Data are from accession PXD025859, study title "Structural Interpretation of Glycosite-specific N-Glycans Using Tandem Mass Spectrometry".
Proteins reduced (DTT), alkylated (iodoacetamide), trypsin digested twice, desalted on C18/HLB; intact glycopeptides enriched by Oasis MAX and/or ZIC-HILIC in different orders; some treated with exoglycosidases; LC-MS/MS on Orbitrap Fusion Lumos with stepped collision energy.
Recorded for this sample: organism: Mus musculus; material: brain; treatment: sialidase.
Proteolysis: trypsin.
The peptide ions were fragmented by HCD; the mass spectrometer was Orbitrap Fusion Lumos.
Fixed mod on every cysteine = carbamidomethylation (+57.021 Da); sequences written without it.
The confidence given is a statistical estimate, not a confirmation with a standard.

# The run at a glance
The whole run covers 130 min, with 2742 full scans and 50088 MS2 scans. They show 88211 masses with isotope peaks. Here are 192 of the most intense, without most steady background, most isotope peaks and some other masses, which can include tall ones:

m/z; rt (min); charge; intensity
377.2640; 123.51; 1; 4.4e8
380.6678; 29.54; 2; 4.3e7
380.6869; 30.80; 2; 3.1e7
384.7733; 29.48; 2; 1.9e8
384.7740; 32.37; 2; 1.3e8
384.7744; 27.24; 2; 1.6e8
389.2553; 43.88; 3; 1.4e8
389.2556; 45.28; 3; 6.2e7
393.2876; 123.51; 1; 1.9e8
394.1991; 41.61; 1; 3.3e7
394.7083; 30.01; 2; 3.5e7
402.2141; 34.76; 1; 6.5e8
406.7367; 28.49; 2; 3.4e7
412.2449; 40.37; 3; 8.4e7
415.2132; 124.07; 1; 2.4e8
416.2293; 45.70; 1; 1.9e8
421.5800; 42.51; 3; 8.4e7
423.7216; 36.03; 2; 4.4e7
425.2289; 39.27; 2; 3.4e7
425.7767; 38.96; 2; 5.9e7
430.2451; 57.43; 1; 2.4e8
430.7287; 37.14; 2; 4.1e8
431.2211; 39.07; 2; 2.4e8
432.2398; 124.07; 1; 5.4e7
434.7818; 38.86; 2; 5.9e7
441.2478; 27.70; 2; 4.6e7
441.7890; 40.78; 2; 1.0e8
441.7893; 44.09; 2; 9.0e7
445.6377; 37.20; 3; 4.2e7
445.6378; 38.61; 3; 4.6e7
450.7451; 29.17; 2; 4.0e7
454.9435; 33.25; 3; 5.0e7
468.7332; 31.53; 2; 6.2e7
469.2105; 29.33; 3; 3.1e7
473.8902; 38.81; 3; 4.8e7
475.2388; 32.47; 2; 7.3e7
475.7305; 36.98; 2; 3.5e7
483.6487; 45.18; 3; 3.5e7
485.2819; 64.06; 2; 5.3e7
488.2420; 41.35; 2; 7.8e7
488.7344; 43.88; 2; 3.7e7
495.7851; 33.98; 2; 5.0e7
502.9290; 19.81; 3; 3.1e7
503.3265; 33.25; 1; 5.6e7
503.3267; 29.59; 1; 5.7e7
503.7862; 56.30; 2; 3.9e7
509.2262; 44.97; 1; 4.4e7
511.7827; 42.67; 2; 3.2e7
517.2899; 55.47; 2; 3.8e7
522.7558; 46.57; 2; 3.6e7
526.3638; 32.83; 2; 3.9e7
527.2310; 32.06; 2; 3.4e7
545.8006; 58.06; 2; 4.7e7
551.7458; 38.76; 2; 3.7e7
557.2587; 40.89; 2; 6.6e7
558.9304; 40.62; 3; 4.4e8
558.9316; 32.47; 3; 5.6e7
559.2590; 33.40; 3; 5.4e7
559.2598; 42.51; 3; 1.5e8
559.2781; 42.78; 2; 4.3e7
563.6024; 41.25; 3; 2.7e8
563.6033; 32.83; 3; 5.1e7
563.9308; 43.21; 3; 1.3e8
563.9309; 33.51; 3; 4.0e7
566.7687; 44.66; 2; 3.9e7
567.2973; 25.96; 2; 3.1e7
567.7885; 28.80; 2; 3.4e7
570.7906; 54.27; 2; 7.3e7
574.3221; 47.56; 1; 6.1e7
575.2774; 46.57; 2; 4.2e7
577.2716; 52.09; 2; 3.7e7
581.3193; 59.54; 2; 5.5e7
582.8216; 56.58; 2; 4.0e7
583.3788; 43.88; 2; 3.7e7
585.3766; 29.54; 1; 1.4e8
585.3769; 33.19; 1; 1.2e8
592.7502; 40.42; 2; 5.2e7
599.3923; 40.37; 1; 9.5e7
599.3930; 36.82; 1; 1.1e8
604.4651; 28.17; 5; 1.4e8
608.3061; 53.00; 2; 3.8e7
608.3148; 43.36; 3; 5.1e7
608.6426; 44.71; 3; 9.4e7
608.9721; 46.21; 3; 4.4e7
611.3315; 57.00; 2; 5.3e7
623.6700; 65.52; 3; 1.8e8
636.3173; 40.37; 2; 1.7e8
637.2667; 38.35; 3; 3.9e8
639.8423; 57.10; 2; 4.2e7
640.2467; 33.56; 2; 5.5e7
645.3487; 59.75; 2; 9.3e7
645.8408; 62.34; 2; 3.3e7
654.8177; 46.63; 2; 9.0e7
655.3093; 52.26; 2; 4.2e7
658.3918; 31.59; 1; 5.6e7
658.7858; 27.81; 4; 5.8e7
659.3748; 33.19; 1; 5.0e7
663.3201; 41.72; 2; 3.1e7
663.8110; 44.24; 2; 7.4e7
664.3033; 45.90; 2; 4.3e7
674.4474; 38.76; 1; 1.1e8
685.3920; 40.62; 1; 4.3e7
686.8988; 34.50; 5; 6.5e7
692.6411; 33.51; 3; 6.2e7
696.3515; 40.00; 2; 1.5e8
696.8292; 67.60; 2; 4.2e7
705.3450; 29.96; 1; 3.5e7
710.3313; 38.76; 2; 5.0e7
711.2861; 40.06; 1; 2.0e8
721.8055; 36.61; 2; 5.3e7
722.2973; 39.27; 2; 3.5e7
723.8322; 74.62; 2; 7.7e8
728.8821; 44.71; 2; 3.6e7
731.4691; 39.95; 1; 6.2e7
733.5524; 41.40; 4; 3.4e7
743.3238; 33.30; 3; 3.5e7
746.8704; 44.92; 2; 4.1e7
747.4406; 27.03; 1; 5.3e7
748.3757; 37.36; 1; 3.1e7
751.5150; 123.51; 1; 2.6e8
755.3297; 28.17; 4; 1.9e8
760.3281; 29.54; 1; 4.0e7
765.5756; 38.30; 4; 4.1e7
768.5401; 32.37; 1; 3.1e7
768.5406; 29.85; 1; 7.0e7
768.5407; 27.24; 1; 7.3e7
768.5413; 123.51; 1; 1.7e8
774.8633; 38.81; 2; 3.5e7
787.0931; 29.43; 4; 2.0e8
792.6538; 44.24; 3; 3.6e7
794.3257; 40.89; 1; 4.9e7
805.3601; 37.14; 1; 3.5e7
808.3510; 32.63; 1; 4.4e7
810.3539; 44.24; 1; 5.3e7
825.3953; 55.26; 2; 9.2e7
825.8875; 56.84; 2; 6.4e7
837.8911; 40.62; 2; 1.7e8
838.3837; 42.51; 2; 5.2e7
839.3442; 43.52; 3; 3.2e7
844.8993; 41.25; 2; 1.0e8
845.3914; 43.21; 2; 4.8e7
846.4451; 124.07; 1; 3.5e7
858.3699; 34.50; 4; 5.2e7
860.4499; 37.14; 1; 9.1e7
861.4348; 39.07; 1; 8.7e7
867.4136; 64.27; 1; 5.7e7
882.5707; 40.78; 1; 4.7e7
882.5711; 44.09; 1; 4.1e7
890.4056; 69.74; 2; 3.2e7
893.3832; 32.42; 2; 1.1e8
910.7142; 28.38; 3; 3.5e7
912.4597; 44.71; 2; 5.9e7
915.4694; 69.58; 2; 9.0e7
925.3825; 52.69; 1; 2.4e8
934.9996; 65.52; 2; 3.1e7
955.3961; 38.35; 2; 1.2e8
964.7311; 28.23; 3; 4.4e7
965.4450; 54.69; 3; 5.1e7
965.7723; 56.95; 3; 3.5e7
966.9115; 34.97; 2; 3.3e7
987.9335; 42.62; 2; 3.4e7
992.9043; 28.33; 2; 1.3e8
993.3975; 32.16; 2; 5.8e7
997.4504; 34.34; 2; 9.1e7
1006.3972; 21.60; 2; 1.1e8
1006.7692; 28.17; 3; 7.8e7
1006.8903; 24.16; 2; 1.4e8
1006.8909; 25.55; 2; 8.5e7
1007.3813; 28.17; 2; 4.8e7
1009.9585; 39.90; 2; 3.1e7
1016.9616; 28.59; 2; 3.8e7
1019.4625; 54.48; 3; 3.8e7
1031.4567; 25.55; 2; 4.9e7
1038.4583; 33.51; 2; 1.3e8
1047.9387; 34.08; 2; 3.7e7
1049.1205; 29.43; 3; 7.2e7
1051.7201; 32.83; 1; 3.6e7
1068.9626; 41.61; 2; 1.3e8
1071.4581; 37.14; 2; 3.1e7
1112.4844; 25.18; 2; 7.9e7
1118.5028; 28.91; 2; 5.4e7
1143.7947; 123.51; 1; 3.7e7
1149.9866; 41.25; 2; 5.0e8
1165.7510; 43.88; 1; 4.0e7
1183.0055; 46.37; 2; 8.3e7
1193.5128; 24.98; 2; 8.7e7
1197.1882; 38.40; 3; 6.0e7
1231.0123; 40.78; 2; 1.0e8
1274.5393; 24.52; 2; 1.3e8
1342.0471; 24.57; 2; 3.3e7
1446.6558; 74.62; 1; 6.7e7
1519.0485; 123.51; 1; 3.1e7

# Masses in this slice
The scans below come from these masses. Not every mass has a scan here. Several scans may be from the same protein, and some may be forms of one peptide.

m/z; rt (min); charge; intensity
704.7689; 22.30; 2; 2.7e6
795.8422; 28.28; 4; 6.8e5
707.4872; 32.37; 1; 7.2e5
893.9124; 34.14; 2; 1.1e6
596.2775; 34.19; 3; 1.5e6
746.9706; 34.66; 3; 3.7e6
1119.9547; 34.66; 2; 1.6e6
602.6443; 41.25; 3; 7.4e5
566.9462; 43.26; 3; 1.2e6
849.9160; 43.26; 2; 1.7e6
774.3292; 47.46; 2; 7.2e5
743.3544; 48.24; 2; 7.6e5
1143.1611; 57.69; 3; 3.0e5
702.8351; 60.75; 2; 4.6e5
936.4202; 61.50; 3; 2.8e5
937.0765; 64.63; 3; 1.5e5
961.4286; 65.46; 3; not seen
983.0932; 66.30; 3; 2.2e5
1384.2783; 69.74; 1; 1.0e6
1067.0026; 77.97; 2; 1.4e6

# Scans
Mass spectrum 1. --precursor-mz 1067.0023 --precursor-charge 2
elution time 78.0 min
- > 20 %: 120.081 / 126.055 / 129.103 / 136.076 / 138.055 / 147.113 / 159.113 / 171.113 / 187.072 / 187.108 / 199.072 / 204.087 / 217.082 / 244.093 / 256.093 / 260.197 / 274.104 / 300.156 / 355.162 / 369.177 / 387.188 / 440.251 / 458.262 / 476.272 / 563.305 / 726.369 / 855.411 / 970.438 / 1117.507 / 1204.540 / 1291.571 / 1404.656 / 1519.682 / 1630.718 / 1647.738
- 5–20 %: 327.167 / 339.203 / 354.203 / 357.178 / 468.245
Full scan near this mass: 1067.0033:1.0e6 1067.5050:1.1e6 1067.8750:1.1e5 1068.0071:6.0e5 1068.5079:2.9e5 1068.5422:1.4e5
Fragment assignments: 147.113 y1 | 260.197 y2 | 476.272 y4 | 563.305 y5 | 726.369 y6 | 855.411 y7 | 970.438 y8 | 1117.507 y9 | 1204.540 y10 | 1291.571 y11 | 1404.656 y12 | 1519.682 y13 | 1647.738 y14 | 171.113 b2 | 300.156 b3 | 387.188 b4 | 129.103 y1-18 | 458.262 y4-18 | 1630.718 y14-17 | 369.177 b4-18 | 468.245 b5-18 | 159.113 int SV-28 | 187.072 int GE | 187.108 int SV | 199.072 int ES-18 | 217.082 int ES | 244.093 int QD | 256.093 int GES-18 | 274.104 int GES | 357.178 int QDL | 120.081 immonium F | 136.076 immonium Y
Possible identities:
- LGESVQDLSSFDEYSSELK: high
Protein: V-type proton ATPase subunit H (Atp6v1h, Q8BVE3)

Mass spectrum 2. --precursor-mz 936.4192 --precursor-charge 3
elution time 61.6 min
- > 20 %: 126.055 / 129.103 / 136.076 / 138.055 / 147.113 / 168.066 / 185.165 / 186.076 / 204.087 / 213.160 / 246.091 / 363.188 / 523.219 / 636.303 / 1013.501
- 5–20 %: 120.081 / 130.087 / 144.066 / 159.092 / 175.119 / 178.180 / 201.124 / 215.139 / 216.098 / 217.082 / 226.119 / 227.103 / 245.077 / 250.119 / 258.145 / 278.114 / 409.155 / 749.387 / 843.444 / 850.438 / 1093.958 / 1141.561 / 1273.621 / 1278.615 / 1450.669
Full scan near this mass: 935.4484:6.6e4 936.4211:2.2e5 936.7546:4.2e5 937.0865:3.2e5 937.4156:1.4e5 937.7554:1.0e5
Fragment assignments: 147.113 y1 | 363.188 y3 | 523.219 y4 | 636.303 y5 | 749.387 y6 | 850.438 y7 | 1013.501 y8 | 1141.561 y9 | 1278.615 y10 | 1450.669 y12 | 213.160 b2 | 129.103 y1-18 | 130.087 y1-17 | 258.145 y2-18 | 185.165 a2 | 215.139 int TI | 216.098 int SQ | 217.082 int SE | 246.091 int MN | 250.119 int NY-28 | 278.114 int NY | 409.155 int MNY | 136.076 immonium Y
Possible identities:
- LVMNYSSSSQEMGDHQYTIICSEK: high
Protein: Syntaxin-binding protein 5-like (Stxbp5l, Q5DQR4)

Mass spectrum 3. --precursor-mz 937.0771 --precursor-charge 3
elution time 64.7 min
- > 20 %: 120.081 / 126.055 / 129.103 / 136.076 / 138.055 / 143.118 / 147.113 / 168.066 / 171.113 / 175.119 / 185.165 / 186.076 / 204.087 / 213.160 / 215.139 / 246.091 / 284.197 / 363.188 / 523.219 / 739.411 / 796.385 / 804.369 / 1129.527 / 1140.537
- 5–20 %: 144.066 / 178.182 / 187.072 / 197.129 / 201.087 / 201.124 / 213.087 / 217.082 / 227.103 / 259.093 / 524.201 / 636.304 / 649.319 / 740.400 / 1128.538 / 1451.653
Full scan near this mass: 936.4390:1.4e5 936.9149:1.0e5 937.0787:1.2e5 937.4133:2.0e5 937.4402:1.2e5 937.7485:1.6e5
Fragment assignments: 147.113 y1 | 363.188 y3 | 523.219 y4 | 636.304 y5 | 1451.653 y12 | 213.160 b2 | 129.103 y1-18 | 185.165 a2 | 136.076 immonium Y
Possible identities:
- LVMNYSSSSQ[+0.9840]EMGDHQ[+0.9840]YTIICSEK: very low
- LVMN[+0.9840]YSSSSQEMGDHQ[+0.9840]YTIICSEK: very low
- LVMNYSSSSQEMGDHQ[+0.9840]YTIICSEK with an M+1 precursor: very low
Protein: Syntaxin-binding protein 5-like (Stxbp5l, Q5DQR4), if the peptide is right

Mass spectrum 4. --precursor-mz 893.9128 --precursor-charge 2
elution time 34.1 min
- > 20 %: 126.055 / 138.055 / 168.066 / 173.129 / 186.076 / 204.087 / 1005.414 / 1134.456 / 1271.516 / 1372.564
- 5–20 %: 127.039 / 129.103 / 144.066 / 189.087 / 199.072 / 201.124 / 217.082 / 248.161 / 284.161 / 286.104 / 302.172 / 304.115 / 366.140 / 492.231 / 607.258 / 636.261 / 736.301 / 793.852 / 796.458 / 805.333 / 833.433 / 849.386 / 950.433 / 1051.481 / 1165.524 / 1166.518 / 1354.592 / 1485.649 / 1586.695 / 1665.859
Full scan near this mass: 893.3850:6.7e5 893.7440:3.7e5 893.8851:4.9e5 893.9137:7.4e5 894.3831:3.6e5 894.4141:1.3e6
Fragment assignments: 805.333 y7 | 1005.414 y9 | 1134.456 y10 | 1271.516 y11 | 636.261 y11^2+ | 1372.564 y12 | 1485.649 y13 | 1586.695 y14 | 793.852 y14^2+ | 201.124 b2 | 302.172 b3 | 284.161 b3-18 | 173.129 a2 | 286.104 int SSE-18 | 304.115 int SSE
Possible identities:
- TVTLTHEAERPDSSED: fairly high
Protein: Transportin-2 (Tnpo2, Q99LG2)

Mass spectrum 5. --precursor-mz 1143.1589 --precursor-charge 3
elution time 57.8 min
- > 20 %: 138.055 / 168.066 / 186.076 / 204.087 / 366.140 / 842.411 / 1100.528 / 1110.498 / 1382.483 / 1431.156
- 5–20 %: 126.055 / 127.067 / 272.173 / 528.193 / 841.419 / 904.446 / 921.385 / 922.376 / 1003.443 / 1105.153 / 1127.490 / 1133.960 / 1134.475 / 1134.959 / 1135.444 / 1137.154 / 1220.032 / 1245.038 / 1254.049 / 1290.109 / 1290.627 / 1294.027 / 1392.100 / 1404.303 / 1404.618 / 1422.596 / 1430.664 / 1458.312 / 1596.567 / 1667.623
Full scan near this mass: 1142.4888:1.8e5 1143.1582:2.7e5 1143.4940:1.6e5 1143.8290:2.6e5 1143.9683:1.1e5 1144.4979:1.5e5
Fragment assignments: 1392.100 y24^2+ | 1137.154 precursor-18^3+
Possible identities:
- DSTDLLGKKMQEEDQ[+0.9840]EEDQVEAEASADEMR: very low
- DSTDLLGKKMQEEDQEEDQ[+0.9840]VEAEASADEMR: very low
- DSTDLLGKKMQ[+0.9840]EEDQEEDQVEAEASADEMR: very low
- DSTDLLGKKMQEEDQEEDQVEAEASADEMR with an M+1 precursor: very low
Protein: Calcium/calmodulin-dependent protein kinase type IV (Camk4, P08414), if the peptide is right

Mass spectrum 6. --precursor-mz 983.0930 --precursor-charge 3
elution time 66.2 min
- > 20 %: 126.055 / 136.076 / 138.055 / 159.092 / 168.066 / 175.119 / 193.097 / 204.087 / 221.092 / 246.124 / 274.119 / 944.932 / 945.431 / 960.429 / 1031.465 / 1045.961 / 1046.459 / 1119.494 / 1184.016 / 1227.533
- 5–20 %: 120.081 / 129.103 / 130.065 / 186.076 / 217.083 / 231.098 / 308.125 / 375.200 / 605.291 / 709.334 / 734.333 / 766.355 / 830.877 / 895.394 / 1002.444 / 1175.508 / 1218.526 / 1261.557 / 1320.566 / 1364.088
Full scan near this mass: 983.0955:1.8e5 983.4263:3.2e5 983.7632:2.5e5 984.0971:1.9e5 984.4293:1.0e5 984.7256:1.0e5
Fragment assignments: 175.119 y1 | 375.200 y3 | 605.291 y5 | 734.333 y6 | 960.429 y8 | 1031.465 y9 | 1261.557 y11 | 709.334 y12^2+ | 766.355 y13^2+ | 830.877 y14^2+ | 895.394 y15^2+ | 944.932 y16^2+ | 1002.444 y17^2+ | 1045.961 y18^2+ | 1119.494 y19^2+ | 1184.016 y20^2+ | 1227.533 y21^2+ | 1320.566 y22^2+ | 1364.088 y23^2+ | 221.092 b2 | 308.125 b3 | 1175.508 y20-17^2+ | 1218.526 y21-18^2+ | 193.097 a2 | 217.083 int SQ[+0.9840] | 231.098 int TE | 246.124 int SW-28 | 274.119 int SW | 120.081 immonium F | 136.076 immonium Y | 159.092 immonium W | 945.431 y16^2+ iso1 | 1046.459 y18^2+ iso1
Possible identities:
- GYSWSQ[+0.9840]FSDVEENRTEAPEETEAER: high
Protein: Bcl-2-like protein 1 (Bcl2l1, Q64373)

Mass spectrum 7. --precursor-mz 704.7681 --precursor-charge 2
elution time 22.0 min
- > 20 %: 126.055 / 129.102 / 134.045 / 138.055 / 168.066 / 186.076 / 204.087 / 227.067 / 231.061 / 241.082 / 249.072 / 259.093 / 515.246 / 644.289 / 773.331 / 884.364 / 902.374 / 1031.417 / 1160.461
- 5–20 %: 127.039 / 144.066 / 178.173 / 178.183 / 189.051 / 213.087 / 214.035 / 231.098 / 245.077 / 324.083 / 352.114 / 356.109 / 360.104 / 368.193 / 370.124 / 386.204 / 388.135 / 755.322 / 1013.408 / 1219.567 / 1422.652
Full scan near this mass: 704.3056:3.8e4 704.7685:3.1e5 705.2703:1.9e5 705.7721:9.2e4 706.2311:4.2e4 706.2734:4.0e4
Fragment assignments: 134.045 y1 | 249.072 y2 | 386.204 b4 | 515.246 b5 | 644.289 b6 | 773.331 b7 | 902.374 b8 | 1031.417 b9 | 1160.461 b10 | 231.061 y2-18 | 360.104 y3-18 | 368.193 b4-18 | 755.322 b7-18 | 884.364 b8-18 | 1013.408 b9-18 | 227.067 int ED-18 | 231.098 int EE-28 | 241.082 int EE-18 | 245.077 int ED | 259.093 int EE | 370.124 int EEE-18 | 388.135 int EEE
Possible identities:
- KGAEEEEEEEDD: high
Protein: Dematin (Dmtn, Q9WV69)

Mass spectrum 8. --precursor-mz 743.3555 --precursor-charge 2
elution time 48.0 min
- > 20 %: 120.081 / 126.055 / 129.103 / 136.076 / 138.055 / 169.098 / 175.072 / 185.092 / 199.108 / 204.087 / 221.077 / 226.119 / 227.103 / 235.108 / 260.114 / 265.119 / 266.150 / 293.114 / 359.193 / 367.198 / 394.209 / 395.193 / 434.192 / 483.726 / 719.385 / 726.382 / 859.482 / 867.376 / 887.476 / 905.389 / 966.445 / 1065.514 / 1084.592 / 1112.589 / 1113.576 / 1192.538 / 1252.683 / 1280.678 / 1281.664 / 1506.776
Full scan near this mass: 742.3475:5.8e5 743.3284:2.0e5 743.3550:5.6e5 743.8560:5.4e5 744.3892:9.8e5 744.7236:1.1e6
Fragment assignments: 221.077 y2 | 867.376 b8 | 434.192 b8^2+ | 966.445 b9 | 483.726 b9^2+ | 1065.514 b10 | 120.081 immonium F
Possible identities:
- GHSHFVSDVVISSD: medium
Protein: Small ribosomal subunit protein RACK1 (Rack1, P68040), if the peptide is right

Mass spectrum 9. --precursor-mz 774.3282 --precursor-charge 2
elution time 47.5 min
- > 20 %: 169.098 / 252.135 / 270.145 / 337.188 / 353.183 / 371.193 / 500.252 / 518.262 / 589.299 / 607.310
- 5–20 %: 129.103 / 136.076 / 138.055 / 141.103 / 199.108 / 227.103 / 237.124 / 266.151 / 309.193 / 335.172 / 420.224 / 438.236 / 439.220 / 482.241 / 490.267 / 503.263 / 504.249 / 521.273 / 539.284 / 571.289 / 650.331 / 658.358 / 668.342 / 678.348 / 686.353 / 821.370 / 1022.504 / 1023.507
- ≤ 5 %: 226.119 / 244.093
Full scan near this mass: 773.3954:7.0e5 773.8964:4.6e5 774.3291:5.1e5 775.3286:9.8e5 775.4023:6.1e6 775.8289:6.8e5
Fragment assignments: 504.249 y4 | 227.103 b2 | 129.103 y1-18 | 199.108 a2
Possible identities:
- PEDELETDDPEMK: low
Protein: Calcium/calmodulin-dependent protein kinase type IV (Camk4, P08414), if the peptide is right

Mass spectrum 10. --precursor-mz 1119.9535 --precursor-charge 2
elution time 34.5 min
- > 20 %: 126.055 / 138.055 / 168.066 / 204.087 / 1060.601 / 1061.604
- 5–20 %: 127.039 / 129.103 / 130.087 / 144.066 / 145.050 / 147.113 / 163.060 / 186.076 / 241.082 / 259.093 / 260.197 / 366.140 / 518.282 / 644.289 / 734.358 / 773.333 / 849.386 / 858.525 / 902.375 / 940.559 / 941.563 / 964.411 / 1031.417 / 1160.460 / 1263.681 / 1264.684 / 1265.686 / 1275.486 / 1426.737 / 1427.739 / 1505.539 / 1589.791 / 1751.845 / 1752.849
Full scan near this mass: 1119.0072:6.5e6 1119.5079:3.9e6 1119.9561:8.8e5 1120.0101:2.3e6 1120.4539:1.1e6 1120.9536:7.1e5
Against scan 7, the neutral mass is about 830.37 Da heavier. The peaks in common include scan 7's b6, b7, b8, b9 and b10. Shifted by that mass: that scan's y1 to 964.411 (y8 here).
Fragment assignments: 147.113 y1 | 260.197 y2 | 518.282 y4 | 734.358 y6 | 849.386 y7 | 964.411 y8 | 644.289 b6 | 773.333 b7 | 902.375 b8 | 1031.417 b9 | 1160.460 b10 | 1275.486 b11 | 1505.539 b13 | 129.103 y1-18 | 130.087 y1-17
Possible identities:
- KGAEEEEEEEDDDSEEEIK: high
Protein: Dematin (Dmtn, Q9WV69)

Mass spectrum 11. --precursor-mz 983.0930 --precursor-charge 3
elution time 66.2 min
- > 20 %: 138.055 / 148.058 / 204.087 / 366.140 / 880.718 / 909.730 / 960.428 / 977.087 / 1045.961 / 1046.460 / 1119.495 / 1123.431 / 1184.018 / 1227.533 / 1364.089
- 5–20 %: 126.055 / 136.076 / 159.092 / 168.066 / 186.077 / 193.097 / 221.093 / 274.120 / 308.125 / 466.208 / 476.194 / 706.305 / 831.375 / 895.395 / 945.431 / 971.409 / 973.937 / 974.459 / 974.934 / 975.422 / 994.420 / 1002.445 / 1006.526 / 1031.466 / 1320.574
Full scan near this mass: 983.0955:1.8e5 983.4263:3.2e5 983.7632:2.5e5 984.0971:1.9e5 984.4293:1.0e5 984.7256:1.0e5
The same precursor as scan 6 and at about the same time. Recurring here: scan 6's y15^2+, y17^2+, y18^2+, y19^2+, y20^2+, y21^2+, y22^2+ and y23^2+.
Fragment assignments: 960.428 y8 | 1031.466 y9 | 895.395 y15^2+ | 1002.445 y17^2+ | 1045.961 y18^2+ | 1119.495 y19^2+ | 1184.018 y20^2+ | 1227.533 y21^2+ | 1320.574 y22^2+ | 880.718 y22^3+ | 1364.089 y23^2+ | 909.730 y23^3+ | 221.093 b2 | 308.125 b3 | 994.420 b17^2+ | 476.194 b4-18 | 193.097 a2 | 977.087 precursor-18^3+ | 274.120 int SW | 136.076 immonium Y | 159.092 immonium W | 1046.460 y18^2+ iso1
Possible identities:
- GYSWSQ[+0.9840]FSDVEENRTEAPEETEAER: fairly high
Protein: Bcl-2-like protein 1 (Bcl2l1, Q64373)

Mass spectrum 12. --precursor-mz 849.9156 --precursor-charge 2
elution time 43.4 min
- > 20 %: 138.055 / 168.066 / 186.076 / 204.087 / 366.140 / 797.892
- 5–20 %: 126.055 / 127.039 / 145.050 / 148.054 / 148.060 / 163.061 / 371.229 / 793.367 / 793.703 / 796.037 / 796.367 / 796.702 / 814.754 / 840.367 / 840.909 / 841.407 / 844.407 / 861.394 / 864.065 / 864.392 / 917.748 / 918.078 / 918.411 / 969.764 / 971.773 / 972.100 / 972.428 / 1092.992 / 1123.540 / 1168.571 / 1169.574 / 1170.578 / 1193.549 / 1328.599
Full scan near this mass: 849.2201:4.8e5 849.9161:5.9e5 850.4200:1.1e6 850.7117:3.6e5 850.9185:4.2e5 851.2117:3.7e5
Fragment assignments: 1328.599 y13 | 371.229 b3 | 840.909 precursor-18^2+ | 841.407 precursor-17^2+
Possible identities:
- KIEPELEGSSAVTSHD: very low
Protein: Glucose-6-phosphate isomerase (Gpi, P06745), if the peptide is right

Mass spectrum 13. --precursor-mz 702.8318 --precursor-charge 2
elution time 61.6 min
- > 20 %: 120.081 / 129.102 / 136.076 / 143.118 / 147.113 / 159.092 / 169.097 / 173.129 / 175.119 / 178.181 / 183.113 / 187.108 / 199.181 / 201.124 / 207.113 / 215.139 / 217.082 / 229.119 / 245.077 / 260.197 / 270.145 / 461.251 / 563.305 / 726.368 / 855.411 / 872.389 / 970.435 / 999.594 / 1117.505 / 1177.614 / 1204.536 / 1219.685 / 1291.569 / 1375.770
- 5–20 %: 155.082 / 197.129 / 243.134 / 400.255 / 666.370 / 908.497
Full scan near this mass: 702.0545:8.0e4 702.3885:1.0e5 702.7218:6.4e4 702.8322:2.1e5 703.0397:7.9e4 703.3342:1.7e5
Against scan 1, the neutral mass is about 728.34 Da lighter. The peaks in common include that scan's y2, y5, y6, y7, y8, y9, y10 and y11.
Fragment assignments: 147.113 y1 | 260.197 y2 | 563.305 y5 | 726.368 y6 | 855.411 y7 | 970.435 y8 | 1117.505 y9 | 1204.536 y10 | 1291.569 y11 | 201.124 b2 | 129.102 y1-18 | 183.113 b2-18 | 270.145 b3-18 | 173.129 a2 | 215.139 int EL-28 | 217.082 int SE | 243.134 int EL | 245.077 int DE | 120.081 immonium F | 136.076 immonium Y
Possible identities:
- LSSFDEYSSELK: high
Protein: V-type proton ATPase subunit H (Atp6v1h, Q8BVE3)

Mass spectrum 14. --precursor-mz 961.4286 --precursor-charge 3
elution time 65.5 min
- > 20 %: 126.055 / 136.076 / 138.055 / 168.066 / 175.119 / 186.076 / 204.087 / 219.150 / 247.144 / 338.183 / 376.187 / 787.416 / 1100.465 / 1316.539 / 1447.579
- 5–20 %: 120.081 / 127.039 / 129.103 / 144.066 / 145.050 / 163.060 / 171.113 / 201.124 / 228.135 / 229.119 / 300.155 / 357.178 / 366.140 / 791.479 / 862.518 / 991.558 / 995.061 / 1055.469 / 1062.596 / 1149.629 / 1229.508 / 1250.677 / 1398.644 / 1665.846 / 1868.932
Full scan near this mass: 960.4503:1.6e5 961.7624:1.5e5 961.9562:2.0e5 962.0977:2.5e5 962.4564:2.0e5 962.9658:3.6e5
Fragment assignments: 175.119 y1 | 791.479 y6 | 862.518 y7 | 991.558 y8 | 1062.596 y9 | 1149.629 y10 | 1250.677 y11 | 138.055 HexNAc fragment oxonium | 144.066 HexNAc fragment oxonium | 168.066 HexNAc-2H2O oxonium | 186.076 HexNAc-H2O oxonium | 204.087 HexNAc oxonium | 366.140 HexHexNAc oxonium | 1665.846 Y0 | 1868.932 Y1 | 228.135 int NL | 136.076 immonium Y
Possible identities:
- TAN[+1216.4229]ETSAEAYNLLLR: fairly high
Protein: Laminin subunit gamma-1 (Lamc1, P02468)

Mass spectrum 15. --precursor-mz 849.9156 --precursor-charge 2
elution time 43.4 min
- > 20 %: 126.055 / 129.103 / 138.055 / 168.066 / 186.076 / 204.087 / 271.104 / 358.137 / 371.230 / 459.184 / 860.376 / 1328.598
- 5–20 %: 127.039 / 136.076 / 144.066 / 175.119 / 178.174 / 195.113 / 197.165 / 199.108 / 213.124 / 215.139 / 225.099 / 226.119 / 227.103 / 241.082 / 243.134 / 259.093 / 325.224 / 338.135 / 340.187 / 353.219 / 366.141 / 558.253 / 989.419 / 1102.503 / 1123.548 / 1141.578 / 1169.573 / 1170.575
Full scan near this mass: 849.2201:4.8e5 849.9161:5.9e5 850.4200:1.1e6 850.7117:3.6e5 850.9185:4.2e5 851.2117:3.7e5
Fragment assignments: 271.104 y2 | 358.137 y3 | 459.184 y4 | 558.253 y5 | 860.376 y9 | 989.419 y10 | 1102.503 y11 | 1328.598 y13 | 371.230 b3 | 1141.578 b11 | 353.219 b3-18 | 340.187 int IEP
Possible identities:
- KIEPELEGSSAVTSHD: high
Protein: Glucose-6-phosphate isomerase (Gpi, P06745)

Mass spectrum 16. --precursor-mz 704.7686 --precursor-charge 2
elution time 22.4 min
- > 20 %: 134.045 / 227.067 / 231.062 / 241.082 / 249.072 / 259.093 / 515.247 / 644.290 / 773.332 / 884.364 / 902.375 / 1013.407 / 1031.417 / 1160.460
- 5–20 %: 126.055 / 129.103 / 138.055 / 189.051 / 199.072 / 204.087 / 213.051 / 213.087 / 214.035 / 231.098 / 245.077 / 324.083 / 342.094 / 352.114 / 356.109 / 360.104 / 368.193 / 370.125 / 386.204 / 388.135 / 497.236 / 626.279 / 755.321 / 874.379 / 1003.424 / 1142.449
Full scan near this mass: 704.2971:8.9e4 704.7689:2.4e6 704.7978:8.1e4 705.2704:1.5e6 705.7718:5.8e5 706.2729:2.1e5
The same precursor as scan 7 and at about the same time. Shared peaks include that scan's b5, b6, b7, b8, b9, b10, y1 and y2.
Fragment assignments: 134.045 y1 | 249.072 y2 | 386.204 b4 | 515.247 b5 | 644.290 b6 | 773.332 b7 | 902.375 b8 | 1031.417 b9 | 1160.460 b10 | 231.062 y2-18 | 360.104 y3-18 | 368.193 b4-18 | 497.236 b5-18 | 626.279 b6-18 | 755.321 b7-18 | 884.364 b8-18 | 1013.407 b9-18 | 1142.449 b10-18 | 874.379 a8 | 1003.424 a9 | 227.067 int ED-18 | 231.098 int EE-28 | 241.082 int EE-18 | 245.077 int ED | 259.093 int EE | 370.125 int EEE-18 | 388.135 int EEE
Possible identities:
- KGAEEEEEEEDD: high
Protein: Dematin (Dmtn, Q9WV69)

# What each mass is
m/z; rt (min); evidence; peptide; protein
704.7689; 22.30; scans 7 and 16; KGAEEEEEEEDD; Dmtn
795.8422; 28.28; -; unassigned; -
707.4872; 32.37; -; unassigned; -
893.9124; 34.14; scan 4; TVTLTHEAERPDSSED; Tnpo2
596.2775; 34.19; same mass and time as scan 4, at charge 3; TVTLTHEAERPDSSED; Tnpo2
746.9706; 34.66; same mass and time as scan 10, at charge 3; KGAEEEEEEEDDDSEEEIK; Dmtn
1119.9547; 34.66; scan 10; KGAEEEEEEEDDDSEEEIK; Dmtn
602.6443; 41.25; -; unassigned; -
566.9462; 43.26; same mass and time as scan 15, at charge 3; KIEPELEGSSAVTSHD; Gpi
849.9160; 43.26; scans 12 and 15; KIEPELEGSSAVTSHD; Gpi
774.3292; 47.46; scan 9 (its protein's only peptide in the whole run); PEDELETDDPEMK (uncertain); Camk4, if the peptide is right (rests on one peptide)
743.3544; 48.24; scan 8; GHSHFVSDVVISSD (uncertain); Rack1, if the peptide is right
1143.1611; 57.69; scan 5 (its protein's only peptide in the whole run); DSTDLLGKKMQEEDQ[+0.9840]EEDQVEAEASADEMR (only a guess); Camk4, if the peptide is right (rests on one peptide)
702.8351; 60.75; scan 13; LSSFDEYSSELK; Atp6v1h
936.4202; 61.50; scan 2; LVMNYSSSSQEMGDHQYTIICSEK; Stxbp5l
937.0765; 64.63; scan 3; LVMNYSSSSQ[+0.9840]EMGDHQ[+0.9840]YTIICSEK (only a guess); Stxbp5l, if the peptide is right
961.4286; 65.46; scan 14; TAN[+1216.4229]ETSAEAYNLLLR; Lamc1
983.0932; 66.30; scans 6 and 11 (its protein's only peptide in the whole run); GYSWSQ[+0.9840]FSDVEENRTEAPEETEAER; Bcl2l1 (rests on one peptide)
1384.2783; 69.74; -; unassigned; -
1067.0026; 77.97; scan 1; LGESVQDLSSFDEYSSELK; Atp6v1h

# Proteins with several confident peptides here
- Scans 1 and 13: 2 peptides of V-type proton ATPase subunit H (Atp6v1h, Q8BVE3). These scans cover residues 342-360 of its 483 residues.
- Scans 7, 10 and 16: 2 peptides of Dematin (Dmtn, Q9WV69). These scans cover residues 213-231 of its 405 residues.